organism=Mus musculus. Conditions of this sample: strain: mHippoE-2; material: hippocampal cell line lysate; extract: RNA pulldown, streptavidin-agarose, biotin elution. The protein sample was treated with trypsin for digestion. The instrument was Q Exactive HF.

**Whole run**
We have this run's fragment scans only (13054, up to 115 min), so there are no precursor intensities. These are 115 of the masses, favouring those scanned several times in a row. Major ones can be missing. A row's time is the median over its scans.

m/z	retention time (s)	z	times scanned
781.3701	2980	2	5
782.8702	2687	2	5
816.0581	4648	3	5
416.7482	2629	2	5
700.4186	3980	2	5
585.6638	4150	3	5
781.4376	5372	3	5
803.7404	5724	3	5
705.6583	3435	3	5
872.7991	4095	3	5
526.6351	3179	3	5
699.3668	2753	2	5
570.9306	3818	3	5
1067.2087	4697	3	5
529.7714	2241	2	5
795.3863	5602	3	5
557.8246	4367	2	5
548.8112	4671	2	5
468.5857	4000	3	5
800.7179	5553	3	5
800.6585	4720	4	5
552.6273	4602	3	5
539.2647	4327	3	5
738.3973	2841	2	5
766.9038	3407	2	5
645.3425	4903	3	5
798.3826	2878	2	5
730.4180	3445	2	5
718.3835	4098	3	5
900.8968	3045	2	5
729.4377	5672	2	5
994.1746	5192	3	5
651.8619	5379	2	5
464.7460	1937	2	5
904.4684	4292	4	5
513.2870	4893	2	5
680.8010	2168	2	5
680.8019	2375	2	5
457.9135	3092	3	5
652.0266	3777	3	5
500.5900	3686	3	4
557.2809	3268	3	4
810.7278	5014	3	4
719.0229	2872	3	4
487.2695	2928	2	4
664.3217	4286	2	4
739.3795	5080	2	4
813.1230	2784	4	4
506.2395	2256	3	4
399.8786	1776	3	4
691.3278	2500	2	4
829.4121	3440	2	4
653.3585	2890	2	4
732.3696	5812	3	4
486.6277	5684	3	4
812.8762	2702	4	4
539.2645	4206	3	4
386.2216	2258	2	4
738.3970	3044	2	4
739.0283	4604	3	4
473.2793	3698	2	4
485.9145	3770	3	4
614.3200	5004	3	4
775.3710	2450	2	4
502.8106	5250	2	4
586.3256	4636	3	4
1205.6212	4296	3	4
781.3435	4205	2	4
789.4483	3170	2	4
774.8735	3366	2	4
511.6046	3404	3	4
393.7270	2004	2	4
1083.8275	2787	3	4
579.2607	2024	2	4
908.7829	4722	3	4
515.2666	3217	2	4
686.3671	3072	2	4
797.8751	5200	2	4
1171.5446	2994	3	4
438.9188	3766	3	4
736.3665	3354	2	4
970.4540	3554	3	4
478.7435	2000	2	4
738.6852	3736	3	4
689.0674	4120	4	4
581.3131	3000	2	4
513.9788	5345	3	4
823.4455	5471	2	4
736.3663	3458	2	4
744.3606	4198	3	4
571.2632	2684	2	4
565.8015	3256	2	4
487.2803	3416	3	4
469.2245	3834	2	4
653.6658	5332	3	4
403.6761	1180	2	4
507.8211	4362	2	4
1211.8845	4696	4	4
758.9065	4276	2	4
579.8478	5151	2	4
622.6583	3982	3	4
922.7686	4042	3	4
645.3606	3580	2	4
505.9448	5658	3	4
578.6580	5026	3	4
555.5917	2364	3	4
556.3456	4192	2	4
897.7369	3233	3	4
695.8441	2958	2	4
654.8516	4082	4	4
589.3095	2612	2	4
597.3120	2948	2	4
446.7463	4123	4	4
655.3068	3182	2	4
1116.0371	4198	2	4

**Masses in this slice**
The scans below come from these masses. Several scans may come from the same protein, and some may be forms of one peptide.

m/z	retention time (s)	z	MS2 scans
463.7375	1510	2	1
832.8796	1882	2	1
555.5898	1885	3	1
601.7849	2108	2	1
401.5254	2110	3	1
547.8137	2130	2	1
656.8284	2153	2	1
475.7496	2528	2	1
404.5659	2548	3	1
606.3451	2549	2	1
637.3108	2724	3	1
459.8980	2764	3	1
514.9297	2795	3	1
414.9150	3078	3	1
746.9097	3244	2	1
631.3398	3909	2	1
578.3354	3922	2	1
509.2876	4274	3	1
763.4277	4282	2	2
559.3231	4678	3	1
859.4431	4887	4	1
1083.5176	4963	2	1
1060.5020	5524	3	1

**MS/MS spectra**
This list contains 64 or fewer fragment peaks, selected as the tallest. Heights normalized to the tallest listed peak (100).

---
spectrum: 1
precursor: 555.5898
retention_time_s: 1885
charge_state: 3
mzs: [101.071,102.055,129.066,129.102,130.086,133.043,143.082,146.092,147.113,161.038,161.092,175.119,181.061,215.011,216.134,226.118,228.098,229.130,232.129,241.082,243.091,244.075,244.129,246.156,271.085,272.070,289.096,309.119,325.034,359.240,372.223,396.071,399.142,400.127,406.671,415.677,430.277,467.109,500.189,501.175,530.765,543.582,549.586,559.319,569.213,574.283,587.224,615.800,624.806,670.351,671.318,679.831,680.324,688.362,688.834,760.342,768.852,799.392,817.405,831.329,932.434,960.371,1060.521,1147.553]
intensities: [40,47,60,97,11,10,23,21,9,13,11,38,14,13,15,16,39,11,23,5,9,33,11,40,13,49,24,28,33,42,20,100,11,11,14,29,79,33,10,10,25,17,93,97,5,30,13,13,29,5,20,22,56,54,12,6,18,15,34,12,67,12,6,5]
Plausible peptides:
1. QC(cam)QTSKDEEEALAR (prob. 99%)
Source protein: CWF19-like protein 1 (Cwf19l1, Q8CI33)
Matched peaks: y1 (175.119), y2 (246.156), y3 (359.240), y4 (430.277), y5 (559.319), y6 (688.362), y7 (817.405), y8 (932.434), y9 (1060.521), y9^2 (530.765), y10 (1147.553), y10^2 (574.283), y11^2 (624.806), y12^2 (688.834), y13^2 (768.852), b2 (289.096), y2-17 (229.130), y6-18 (670.351), y7-18 (799.392), y11-18^2 (615.800), y12-18^2 (679.831), y12-17^2 (680.324), y13-17^2 (760.342), b2-18 (271.085), b2-17 (272.070), b3-18 (399.142), b3-17 (400.127), b4-18 (500.189), b4-17 (501.175), b5-18 (587.224), b7-17 (831.329), b7-18^2 (415.677), b8-17 (960.371), a1 (101.071), parent-18^3 (549.586), int(SK) (216.134), int(KD) (244.129), imm. E (102.055), imm. C(cam) (133.043)

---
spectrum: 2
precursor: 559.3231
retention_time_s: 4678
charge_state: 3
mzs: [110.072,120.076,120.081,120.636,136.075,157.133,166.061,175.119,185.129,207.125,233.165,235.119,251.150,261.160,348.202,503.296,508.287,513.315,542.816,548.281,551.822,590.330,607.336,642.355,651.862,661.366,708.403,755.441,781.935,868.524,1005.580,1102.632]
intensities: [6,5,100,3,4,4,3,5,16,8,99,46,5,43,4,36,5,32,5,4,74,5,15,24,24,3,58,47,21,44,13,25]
Plausible peptides:
1. LFLAEPHLLEPQLR (prob. 99%)
Source protein: Codanin-1 (Cdan1, Q8CC12)
Matched peaks: y1 (175.119), y4 (513.315), y5 (642.355), y6 (755.441), y7 (868.524), y8 (1005.580), y8^2 (503.296), y9 (1102.632), y9^2 (551.822), y11^2 (651.862), y12^2 (708.403), y13^2 (781.935), b2 (261.160), y9-18^2 (542.816), y10-18^2 (607.336), a2 (233.165), int(LA-28) (157.133), int(LA) (185.129), int(PH-28) (207.125), int(PH) (235.119), int(HL) (251.150), int(PHL) (348.202), int(PHLLE) (590.330), imm. H (110.072), imm. F (120.081)

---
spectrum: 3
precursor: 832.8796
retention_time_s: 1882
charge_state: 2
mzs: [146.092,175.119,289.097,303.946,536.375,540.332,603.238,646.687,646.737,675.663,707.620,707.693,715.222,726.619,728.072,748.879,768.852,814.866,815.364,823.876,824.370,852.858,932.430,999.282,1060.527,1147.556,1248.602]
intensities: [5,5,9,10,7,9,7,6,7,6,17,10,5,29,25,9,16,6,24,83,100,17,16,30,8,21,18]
The same neutral mass as scan 1, in a different charge state and at about the same time. The peaks in common include that scan's b2, y1, y8, y9, y10 and y13^2.
Plausible peptides:
1. QC(cam)QTSKDEEEALAR (prob. 99%)
Source protein: CWF19-like protein 1 (Cwf19l1, Q8CI33)
Matched peaks: y1 (175.119), y8 (932.430), y9 (1060.527), y10 (1147.556), y11 (1248.602), y13^2 (768.852), b2 (289.097), parent-18^2 (823.876), parent-17^2 (824.370)

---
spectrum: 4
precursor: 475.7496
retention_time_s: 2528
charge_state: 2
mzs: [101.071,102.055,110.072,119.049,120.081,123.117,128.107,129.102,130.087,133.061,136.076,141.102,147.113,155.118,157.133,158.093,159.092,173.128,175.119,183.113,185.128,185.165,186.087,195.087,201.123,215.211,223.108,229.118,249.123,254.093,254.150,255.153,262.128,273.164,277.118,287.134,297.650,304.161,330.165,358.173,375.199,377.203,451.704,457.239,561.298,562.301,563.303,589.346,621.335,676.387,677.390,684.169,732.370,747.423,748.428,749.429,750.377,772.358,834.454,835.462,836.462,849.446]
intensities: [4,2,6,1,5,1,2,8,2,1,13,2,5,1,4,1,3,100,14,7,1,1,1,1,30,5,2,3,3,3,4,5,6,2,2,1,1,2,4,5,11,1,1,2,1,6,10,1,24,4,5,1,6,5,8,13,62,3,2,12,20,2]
Plausible peptides:
1. TVEFVAER (prob. 99%)
Source protein: Codanin-1 (Cdan1, Q8CC12)
Matched peaks: y1 (175.119), y2 (304.161), y3 (375.199), y5 (621.335), y6 (750.377), y7 (849.446), b2 (201.123), b3 (330.165), y1-17 (158.093), y2-17 (287.134), y3-17 (358.173), y4-17 (457.239), y6-18 (732.370), b2-18 (183.113), a2 (173.128), int(VE) (229.118), int(EF-28) (249.123), int(EF) (277.118), imm. E (102.055), imm. F (120.081)

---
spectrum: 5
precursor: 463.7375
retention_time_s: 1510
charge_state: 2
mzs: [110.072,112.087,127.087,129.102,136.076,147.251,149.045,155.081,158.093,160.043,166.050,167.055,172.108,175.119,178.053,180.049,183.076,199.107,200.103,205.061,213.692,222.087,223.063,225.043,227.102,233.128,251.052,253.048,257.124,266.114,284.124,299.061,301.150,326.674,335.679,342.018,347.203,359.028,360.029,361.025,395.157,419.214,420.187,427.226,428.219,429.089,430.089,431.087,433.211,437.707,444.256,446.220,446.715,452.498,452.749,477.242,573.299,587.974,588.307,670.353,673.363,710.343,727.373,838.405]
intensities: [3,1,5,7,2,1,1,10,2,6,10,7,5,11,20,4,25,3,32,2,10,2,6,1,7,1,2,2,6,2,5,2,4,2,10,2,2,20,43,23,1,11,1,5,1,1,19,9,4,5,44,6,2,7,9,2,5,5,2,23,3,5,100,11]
Plausible peptides:
1. AQGPEPTAR (prob. 99%)
Source protein: Codanin-1 (Cdan1, Q8CC12)
Matched peaks: y1 (175.119), y3 (347.203), y4 (444.256), y5 (573.299), y6 (670.353), y6^2 (335.679), y7 (727.373), y8^2 (428.219), b2 (200.103), b3 (257.124), y1-17 (158.093), y4-17 (427.226), y6-18^2 (326.674), y7-17 (710.343), y8-17 (838.405), y8-18^2 (419.214), b2-17 (183.076), a2 (172.108), int(GP-28) (127.087), int(GP) (155.081), int(PT) (199.107), int(PE) (227.102), int(GPE-18) (266.114), int(GPE) (284.124), imm. R-17 (112.087)

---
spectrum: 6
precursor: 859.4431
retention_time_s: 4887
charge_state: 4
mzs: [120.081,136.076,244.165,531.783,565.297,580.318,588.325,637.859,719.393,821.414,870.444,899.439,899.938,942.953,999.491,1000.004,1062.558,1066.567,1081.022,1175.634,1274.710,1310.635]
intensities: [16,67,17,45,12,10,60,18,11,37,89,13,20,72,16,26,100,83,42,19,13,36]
Plausible peptides:
1. KGVFTGSSGLQIVYLSGTESLDEPVPAHSFSPK (prob. 90%)
Source protein: CWF19-like protein 1 (Cwf19l1, Q8CI33)
Matched peaks: y2 (244.165), y5 (565.297), y8 (870.444), y10 (1066.567), y12 (1310.635), y17^2 (899.439), y18^2 (942.953), y19^2 (999.491), y20^2 (1081.022), b9 (821.414), b11 (1062.558), b11^2 (531.783), b12 (1175.634), b12^2 (588.325), b13 (1274.710), b13^2 (637.859), b14^2 (719.393), imm. F (120.081), imm. Y (136.076), y17^2 13C (899.938)

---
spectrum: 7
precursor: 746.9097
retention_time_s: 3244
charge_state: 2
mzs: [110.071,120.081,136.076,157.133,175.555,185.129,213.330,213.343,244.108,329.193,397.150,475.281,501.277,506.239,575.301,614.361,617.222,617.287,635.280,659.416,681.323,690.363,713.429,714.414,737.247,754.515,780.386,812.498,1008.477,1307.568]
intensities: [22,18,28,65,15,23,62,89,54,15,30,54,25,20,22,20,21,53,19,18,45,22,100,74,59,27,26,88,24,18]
Plausible peptides:
1. LDDTVHVVIATPGR (prob. 99%)
Source protein: Probable ATP-dependent RNA helicase DDX6 (Ddx6, P54823)
Matched peaks: y3 (329.193), y5 (501.277), y6 (614.361), y7 (713.429), y8 (812.498), y9^2 (475.281), y13^2 (690.363), b6 (681.323), b7 (780.386), imm. H (110.071)

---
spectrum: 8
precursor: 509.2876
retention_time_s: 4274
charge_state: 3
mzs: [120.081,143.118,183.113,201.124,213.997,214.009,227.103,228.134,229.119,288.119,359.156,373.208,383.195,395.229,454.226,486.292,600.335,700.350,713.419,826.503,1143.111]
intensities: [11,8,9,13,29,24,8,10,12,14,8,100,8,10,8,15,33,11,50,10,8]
Plausible peptides:
1. EVLASEAILNIPEK (prob. 90%)
Source protein: CWF19-like protein 1 (Cwf19l1, Q8CI33)
Matched peaks: y3 (373.208), y4 (486.292), y5 (600.335), y6 (713.419), y7 (826.503), b2 (229.119), b7 (700.350), b4-18 (395.229), a2 (201.124), int(PE) (227.103), int(LN) (228.134), int(ASE) (288.119), int(ASEA) (359.156), int(NIPE) (454.226)

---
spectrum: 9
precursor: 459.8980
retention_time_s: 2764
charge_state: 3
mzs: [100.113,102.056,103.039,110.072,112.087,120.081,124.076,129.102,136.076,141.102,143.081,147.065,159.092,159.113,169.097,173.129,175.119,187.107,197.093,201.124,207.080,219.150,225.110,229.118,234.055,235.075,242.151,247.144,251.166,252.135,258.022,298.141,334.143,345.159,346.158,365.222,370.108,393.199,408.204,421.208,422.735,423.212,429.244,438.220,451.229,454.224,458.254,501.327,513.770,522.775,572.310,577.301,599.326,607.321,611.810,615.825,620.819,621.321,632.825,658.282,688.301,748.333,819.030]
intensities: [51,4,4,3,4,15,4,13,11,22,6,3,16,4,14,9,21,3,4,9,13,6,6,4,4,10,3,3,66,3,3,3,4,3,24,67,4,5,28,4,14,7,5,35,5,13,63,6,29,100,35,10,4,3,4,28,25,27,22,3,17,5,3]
Plausible peptides:
1. KKC(cam)ESLEQEAR (prob. 75%)
2. another sequence or form (prob. 25%)
Source protein: Peripheral-type benzodiazepine receptor-associated protein 1 (Tspoap1, Q7TNF8), if the peptide is right
Matched peaks: y1 (175.119), y4^2 (252.135), b2^2 (129.102), b7^2 (438.220), y7-17^2 (408.204), parent-17^3 (454.224), imm. E (102.056), imm. R-17 (112.087)

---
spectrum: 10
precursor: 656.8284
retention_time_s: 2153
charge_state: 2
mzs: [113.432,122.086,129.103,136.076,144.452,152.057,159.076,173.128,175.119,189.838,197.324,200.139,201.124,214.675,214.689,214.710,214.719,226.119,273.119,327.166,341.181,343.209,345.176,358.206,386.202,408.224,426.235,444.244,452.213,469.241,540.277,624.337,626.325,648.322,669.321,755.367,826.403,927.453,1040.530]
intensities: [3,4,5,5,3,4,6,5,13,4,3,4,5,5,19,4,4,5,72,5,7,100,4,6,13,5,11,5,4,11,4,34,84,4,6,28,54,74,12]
Plausible peptides:
1. TGNLTAEPADPAR (prob. 99%)
Source protein: Codanin-1 (Cdan1, Q8CC12)
Matched peaks: y1 (175.119), y3 (343.209), y6 (626.325), y7 (755.367), y8 (826.403), y9 (927.453), y10 (1040.530), b2 (159.076), b3 (273.119), b4 (386.202), b5-18 (469.241), b6-18 (540.277), b7-18 (669.321), a4 (358.206), int(PADPA) (452.213)

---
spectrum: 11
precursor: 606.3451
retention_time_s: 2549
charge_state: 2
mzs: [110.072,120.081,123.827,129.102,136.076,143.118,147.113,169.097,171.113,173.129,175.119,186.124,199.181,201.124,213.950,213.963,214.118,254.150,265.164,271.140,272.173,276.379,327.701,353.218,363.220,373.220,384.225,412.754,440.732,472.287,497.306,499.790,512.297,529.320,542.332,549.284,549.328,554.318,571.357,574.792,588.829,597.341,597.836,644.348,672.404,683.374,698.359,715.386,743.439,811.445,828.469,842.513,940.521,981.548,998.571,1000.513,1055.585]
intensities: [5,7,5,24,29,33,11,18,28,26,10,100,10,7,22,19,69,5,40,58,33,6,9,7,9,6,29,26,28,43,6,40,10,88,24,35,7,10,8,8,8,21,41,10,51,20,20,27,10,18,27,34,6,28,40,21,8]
Plausible peptides:
1. NVGLLADTRPR (prob. 99%)
Source protein: Codanin-1 (Cdan1, Q8CC12)
Matched peaks: y1 (175.119), y2 (272.173), y4 (529.320), y5 (644.348), y6 (715.386), y7 (828.469), y9 (998.571), y9^2 (499.790), y10^2 (549.328), b2 (214.118), b3 (271.140), b4 (384.225), b5 (497.306), b7 (683.374), b9 (940.521), y4-17 (512.297), y6-17 (698.359), y7-17 (811.445), y9-17 (981.548), a2 (186.124), parent-18^2 (597.341), parent-17^2 (597.836), int(GL-28) (143.118), int(GL) (171.113)

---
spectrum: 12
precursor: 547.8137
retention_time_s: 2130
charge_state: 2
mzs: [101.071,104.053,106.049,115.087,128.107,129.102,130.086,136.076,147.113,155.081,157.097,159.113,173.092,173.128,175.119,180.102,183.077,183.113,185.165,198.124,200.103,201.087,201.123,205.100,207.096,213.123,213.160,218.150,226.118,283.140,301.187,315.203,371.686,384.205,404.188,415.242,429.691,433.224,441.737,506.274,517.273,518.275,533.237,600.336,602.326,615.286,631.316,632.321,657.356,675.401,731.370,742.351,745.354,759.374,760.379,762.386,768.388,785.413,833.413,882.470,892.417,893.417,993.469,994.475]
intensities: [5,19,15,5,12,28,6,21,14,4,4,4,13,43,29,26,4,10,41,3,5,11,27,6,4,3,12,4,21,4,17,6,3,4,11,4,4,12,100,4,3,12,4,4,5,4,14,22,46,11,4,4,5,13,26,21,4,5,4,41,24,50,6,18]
Plausible peptides:
1. VLPQGPSTPAK (prob. 99%)
Source protein: Codanin-1 (Cdan1, Q8CC12)
Matched peaks: y1 (147.113), y2 (218.150), y3 (315.203), y6 (600.336), y7 (657.356), y8 (785.413), y9 (882.470), y9^2 (441.737), b2 (213.160), y1-18 (129.102), y1-17 (130.086), y2-17 (201.123), y8-17 (768.388), y8-18^2 (384.205), y9-17^2 (433.224), a2 (185.165), int(PQG) (283.140), imm. Q (101.071)

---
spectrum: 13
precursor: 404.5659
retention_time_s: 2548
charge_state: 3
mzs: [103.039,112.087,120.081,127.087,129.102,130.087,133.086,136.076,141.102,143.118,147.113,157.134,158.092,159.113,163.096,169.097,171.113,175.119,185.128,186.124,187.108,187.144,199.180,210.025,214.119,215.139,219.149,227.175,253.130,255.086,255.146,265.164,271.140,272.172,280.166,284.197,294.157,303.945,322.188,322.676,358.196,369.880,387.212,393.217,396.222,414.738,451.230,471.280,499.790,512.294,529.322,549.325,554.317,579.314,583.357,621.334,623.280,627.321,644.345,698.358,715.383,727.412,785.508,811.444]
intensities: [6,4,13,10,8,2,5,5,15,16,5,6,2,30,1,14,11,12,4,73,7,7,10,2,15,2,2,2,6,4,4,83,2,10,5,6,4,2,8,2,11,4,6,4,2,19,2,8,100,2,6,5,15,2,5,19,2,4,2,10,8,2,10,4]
Same neutral mass as scan 11, in a different charge state and at about the same time. The peaks in common include that scan's b3, y1, y2, y4, y5, y6, y9^2 and y10^2.
Plausible peptides:
1. NVGLLADTRPR (prob. 99%)
Source protein: Codanin-1 (Cdan1, Q8CC12)
Matched peaks: y1 (175.119), y2 (272.172), y4 (529.322), y4^2 (265.164), y5 (644.345), y5^2 (322.676), y6 (715.383), y6^2 (358.196), y7^2 (414.738), y8^2 (471.280), y9^2 (499.790), y10^2 (549.325), b2 (214.119), b3 (271.140), y1-17 (158.092), y2-17 (255.146), y4-17 (512.294), y5-17 (627.321), y6-17 (698.358), y7-17 (811.444), b3-18 (253.130), a2 (186.124), int(GL-28) (143.118), int(LA-28) (157.134), int(GL) (171.113), int(LA) (185.128), int(LL-28) (199.180), int(LL) (227.175), int(GLL) (284.197), imm. R-17 (112.087)

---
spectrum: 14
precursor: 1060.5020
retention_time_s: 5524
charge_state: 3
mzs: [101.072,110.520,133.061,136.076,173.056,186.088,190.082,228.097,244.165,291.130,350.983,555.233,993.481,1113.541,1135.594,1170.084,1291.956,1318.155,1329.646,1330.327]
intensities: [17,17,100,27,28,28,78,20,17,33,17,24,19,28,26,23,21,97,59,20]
Plausible peptides:
1. GQEGGDPAQLLESLC(cam)SQLC(cam)PHGAQALTQGR with an M+1 precursor (prob. 60%)
2. another sequence or form (prob. 40%)
Source protein: Codanin-1 (Cdan1, Q8CC12), if the peptide is right
Matched peaks: y11 (1135.594), y20^2 (1113.541), y21^2 (1170.084), y24^2 (1318.155), b2 (186.088), imm. Q (101.072)

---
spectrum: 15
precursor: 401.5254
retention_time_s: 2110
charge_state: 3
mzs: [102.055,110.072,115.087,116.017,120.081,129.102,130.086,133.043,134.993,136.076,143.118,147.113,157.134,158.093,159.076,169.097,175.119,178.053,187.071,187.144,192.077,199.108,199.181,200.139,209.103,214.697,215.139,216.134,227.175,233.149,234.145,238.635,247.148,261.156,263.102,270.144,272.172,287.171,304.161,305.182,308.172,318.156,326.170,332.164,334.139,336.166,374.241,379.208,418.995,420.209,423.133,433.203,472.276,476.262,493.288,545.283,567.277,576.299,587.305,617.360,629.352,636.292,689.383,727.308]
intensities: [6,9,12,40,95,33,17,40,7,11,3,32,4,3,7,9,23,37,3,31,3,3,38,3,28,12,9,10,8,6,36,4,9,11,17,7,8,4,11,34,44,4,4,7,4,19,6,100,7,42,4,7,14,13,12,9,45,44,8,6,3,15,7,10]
Plausible peptides:
1. AHVAPC(cam)FDASK (prob. 99%)
Source protein: Filamin-A (Flna, Q8BTM8)
Matched peaks: y1 (147.113), y2 (234.145), y3 (305.182), y4 (420.209), y5 (567.277), y6 (727.308), b2 (209.103), b3 (308.172), b4 (379.208), b5 (476.262), b5^2 (238.635), b6 (636.292), y1-18 (129.102), y1-17 (130.086), y2-18 (216.134), y3-18 (287.171), int(AS) (159.076), int(AP) (169.097), int(DA) (187.071), int(FD) (263.102), int(FDA) (334.139), int(C(cam)FD) (423.133), imm. H (110.072), imm. F (120.081), imm. C(cam) (133.043)

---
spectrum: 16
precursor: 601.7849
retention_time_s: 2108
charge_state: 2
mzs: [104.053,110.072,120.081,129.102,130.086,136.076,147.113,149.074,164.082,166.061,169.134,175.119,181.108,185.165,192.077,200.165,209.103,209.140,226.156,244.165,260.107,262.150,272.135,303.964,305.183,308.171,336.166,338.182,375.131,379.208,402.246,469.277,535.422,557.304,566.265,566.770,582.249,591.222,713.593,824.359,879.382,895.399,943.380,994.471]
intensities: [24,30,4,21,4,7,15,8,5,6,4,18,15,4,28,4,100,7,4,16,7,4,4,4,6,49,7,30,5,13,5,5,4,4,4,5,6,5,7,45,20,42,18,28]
Same neutral mass as scan 15, in a different charge state and at about the same time. Shared peaks include scan 15's b2, b3, b4, y1 and y3.
Plausible peptides:
1. AHVAPC(cam)FDASK (prob. 99%)
Source protein: Filamin-A (Flna, Q8BTM8)
Matched peaks: y1 (147.113), y3 (305.183), y7 (824.359), y8 (895.399), y9 (994.471), y10^2 (566.265), b2 (209.103), b3 (308.171), b4 (379.208), y1-18 (129.102), y1-17 (130.086), a2 (181.108), int(PC(cam)FDA) (591.222), imm. H (110.072), imm. F (120.081), y10^2 13C (566.770)

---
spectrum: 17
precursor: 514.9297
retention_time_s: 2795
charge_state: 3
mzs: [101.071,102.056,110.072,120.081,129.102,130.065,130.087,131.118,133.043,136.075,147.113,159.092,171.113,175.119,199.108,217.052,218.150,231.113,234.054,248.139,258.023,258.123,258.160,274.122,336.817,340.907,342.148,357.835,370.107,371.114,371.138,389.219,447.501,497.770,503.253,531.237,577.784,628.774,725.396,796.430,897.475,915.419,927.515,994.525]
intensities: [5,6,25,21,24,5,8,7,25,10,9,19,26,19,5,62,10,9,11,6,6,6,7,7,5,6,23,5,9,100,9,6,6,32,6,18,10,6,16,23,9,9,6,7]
Plausible peptides:
1. QFLC(cam)PTAEQHLAK (prob. 99%)
Source protein: Codanin-1 (Cdan1, Q8CC12)
Matched peaks: y1 (147.113), y2 (218.150), y6 (725.396), y7 (796.430), y8 (897.475), y9 (994.525), y9^2 (497.770), y10^2 (577.784), b3 (389.219), y1-18 (129.102), y1-17 (130.087), b2-18 (258.123), b4-18 (531.237), a1 (101.071), a2 (248.139), imm. E (102.056), imm. H (110.072), imm. F (120.081), imm. C(cam) (133.043)

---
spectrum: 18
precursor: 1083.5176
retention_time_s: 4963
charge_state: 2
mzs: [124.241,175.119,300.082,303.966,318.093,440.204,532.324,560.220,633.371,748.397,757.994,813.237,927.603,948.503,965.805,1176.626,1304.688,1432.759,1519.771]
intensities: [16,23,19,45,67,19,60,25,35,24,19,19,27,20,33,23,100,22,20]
Plausible peptides:
1. DSDLESSQGALDSLDTPLFR (prob. 99%)
Source protein: Codanin-1 (Cdan1, Q8CC12)
Matched peaks: y1 (175.119), y4 (532.324), y5 (633.371), y6 (748.397), y10 (1176.626), y12 (1304.688), y14 (1519.771), b3 (318.093), b5 (560.220), b3-18 (300.082)

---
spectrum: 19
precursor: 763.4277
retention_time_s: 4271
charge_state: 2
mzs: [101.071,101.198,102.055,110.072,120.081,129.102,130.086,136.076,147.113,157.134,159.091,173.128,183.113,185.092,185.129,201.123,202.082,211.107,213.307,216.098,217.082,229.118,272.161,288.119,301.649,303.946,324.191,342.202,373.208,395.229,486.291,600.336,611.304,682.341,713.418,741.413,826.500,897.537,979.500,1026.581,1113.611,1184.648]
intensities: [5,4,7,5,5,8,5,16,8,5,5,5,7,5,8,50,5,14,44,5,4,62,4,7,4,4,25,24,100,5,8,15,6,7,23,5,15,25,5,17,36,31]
Same neutral mass as scan 8, at another charge and at about the same time. The peaks in common include that scan's b2, y3, y4, y5, y6 and y7.
Plausible peptides:
1. EVLASEAILNIPEK (prob. 99%)
Source protein: CWF19-like protein 1 (Cwf19l1, Q8CI33)
Matched peaks: y1 (147.113), y3 (373.208), y4 (486.291), y5 (600.336), y6 (713.418), y7 (826.500), y8 (897.537), y9 (1026.581), y10 (1113.611), y11 (1184.648), b2 (229.118), b3 (342.202), y1-18 (129.102), y1-17 (130.086), b2-18 (211.107), b3-18 (324.191), b4-18 (395.229), b6-18 (611.304), b7-18 (682.341), a1 (102.055), a2 (201.123), int(LA-28) (157.134), int(LA) (185.129), int(SE) (217.082), int(LAS) (272.161), int(ASE) (288.119)

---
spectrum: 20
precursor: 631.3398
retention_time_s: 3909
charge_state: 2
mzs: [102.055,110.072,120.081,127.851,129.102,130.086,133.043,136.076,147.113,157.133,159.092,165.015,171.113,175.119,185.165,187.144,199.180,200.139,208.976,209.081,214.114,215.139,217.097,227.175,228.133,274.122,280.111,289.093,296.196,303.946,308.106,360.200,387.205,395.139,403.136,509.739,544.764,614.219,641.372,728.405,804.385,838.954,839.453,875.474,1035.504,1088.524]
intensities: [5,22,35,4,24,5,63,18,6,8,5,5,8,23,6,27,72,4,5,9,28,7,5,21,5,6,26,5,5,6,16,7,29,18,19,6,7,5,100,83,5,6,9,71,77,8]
Plausible peptides:
1. LLC(cam)FSPALQGR (prob. 99%)
Source protein: Codanin-1 (Cdan1, Q8CC12)
Matched peaks: y1 (175.119), y3 (360.200), y6 (641.372), y7 (728.405), y8 (875.474), y9 (1035.504), b2 (227.175), b3 (387.205), y9-17^2 (509.739), a2 (199.180), int(LC(cam)) (274.122), int(C(cam)F-28) (280.111), int(C(cam)F) (308.106), int(C(cam)FS) (395.139), imm. F (120.081), imm. C(cam) (133.043)

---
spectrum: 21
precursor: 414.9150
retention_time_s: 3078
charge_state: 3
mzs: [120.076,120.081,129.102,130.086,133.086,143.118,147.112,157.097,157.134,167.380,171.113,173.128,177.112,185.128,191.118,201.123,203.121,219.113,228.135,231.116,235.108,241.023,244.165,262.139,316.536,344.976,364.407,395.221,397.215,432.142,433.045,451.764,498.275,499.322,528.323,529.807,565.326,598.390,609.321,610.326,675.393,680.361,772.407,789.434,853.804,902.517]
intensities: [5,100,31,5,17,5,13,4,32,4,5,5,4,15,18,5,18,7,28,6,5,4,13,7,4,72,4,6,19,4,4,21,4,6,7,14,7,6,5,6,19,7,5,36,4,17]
Plausible peptides:
1. LAGVINFQRPK (prob. 99%)
Source protein: 26S proteasome non-ATPase regulatory subunit 12 (Psmd12, Q9D8W5)
Matched peaks: y1 (147.112), y2 (244.165), y4 (528.323), y5 (675.393), y6 (789.434), y6^2 (395.221), y7 (902.517), y7^2 (451.764), y9^2 (529.807), y10^2 (565.326), b2 (185.128), y1-18 (129.102), y1-17 (130.086), y6-17 (772.407), a2 (157.134), int(GV) (157.097), int(IN) (228.135), imm. F (120.081)

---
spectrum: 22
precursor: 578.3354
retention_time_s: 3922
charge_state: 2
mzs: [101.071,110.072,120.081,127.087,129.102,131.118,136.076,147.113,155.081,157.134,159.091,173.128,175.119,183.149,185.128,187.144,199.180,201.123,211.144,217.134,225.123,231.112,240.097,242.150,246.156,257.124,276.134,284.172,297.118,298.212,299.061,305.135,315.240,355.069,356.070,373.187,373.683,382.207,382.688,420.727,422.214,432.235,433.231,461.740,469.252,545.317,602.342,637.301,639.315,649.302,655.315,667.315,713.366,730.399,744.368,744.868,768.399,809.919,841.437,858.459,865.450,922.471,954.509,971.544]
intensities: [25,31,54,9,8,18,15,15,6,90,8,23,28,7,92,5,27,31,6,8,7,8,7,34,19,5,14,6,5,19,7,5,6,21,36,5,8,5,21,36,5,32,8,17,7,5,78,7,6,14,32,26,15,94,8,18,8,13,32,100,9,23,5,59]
Plausible peptides:
1. ALLQQGLWAR (prob. 99%)
Source protein: Codanin-1 (Cdan1, Q8CC12)
Matched peaks: y1 (175.119), y2 (246.156), y3 (432.235), y4 (545.317), y5 (602.342), y6 (730.399), y7 (858.459), y8 (971.544), b2 (185.128), b3 (298.212), y6-17 (713.366), y7-17 (841.437), y8-17 (954.509), a2 (157.134), int(LQ) (242.150), int(QQ) (257.124), imm. Q (101.071), imm. W (159.091)
Another precursor seems to contribute: GQHVTGSPFQFTVGPLGEGGAHK/4 at m/z 577.79, with y1 (147.113), y2 (284.172), b4 (422.214), y5 (469.252), y7 (655.315), b7 (667.315), y8 (768.399), y9 (865.450), y10 (922.471)

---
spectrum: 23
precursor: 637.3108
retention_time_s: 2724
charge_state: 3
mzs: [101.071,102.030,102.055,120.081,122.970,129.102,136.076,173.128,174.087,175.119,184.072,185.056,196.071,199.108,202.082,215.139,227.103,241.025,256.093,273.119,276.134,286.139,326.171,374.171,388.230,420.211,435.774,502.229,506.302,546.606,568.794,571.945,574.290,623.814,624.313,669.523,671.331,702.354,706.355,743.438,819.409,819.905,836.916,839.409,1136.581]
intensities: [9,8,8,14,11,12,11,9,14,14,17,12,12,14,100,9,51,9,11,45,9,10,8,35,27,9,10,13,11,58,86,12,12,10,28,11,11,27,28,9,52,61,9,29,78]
Plausible peptides:
1. NSAPEFQPSLHQADNVR (prob. 99%)
Source protein: CREB-regulated transcription coactivator 3 (Crtc3, Q91X84)
Matched peaks: y1 (175.119), y3 (388.230), y5 (574.290), y6 (702.354), y7 (839.409), y7^2 (420.211), y10 (1136.581), y10^2 (568.794), y12^2 (706.355), y14^2 (819.409), y14^3 (546.606), b2 (202.082), b3 (273.119), y11-18^2 (623.814), y11-17^2 (624.313), b2-18 (184.072), b2-17 (185.056), b3-17 (256.093), a2 (174.087), int(PE-28) (199.108), int(PE) (227.103), int(FQ) (276.134), int(PEF) (374.171), int(PEFQ) (502.229), imm. Q (101.071), imm. E (102.055), imm. F (120.081), y14^2 13C (819.905)

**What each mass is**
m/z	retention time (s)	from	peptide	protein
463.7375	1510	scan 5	AQGPEPTAR	Cdan1
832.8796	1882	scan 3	QC(cam)QTSKDEEEALAR	Cwf19l1
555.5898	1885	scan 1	QC(cam)QTSKDEEEALAR	Cwf19l1
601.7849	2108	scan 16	AHVAPC(cam)FDASK	Flna
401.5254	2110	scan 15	AHVAPC(cam)FDASK	Flna
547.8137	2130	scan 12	VLPQGPSTPAK	Cdan1
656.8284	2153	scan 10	TGNLTAEPADPAR	Cdan1
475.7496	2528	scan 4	TVEFVAER	Cdan1
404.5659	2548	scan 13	NVGLLADTRPR	Cdan1
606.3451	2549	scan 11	NVGLLADTRPR	Cdan1
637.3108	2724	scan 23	NSAPEFQPSLHQADNVR	Crtc3
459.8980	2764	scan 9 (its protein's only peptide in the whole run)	KKC(cam)ESLEQEAR (uncertain)	Tspoap1, if the peptide is right (rests on one peptide)
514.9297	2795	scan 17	QFLC(cam)PTAEQHLAK	Cdan1
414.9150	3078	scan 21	LAGVINFQRPK	Psmd12
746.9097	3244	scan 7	LDDTVHVVIATPGR	Ddx6
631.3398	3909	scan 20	LLC(cam)FSPALQGR	Cdan1
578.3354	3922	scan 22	ALLQQGLWAR	Cdan1
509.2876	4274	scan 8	EVLASEAILNIPEK	Cwf19l1
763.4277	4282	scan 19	EVLASEAILNIPEK	Cwf19l1
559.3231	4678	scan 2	LFLAEPHLLEPQLR	Cdan1
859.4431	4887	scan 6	KGVFTGSSGLQIVYLSGTESLDEPVPAHSFSPK	Cwf19l1
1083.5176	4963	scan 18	DSDLESSQGALDSLDTPLFR	Cdan1
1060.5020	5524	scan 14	GQEGGDPAQLLESLC(cam)SQLC(cam)PHGAQALTQGR with an M+1 precursor (uncertain)	Cdan1, if the peptide is right

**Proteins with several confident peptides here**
- Scans 1, 3, 6, 8 and 19: 3 peptides of CWF19-like protein 1 (Cwf19l1, Q8CI33). These scans cover residues 99-131, 491-504 and 509-522 of its 537 residues.
- Scans 2, 4, 5, 10, 11, 12, 13, 17, 18, 20 and 22: 10 peptides of Codanin-1 (Cdan1, Q8CC12). These scans cover residues 63-73, 288-300, 347-366, 403-413, 683-692, 870-877, 1004-1012, 1080-1092, 1151-1161 and 1210-1223 of its 1239 residues. Scan 14 may belong here too.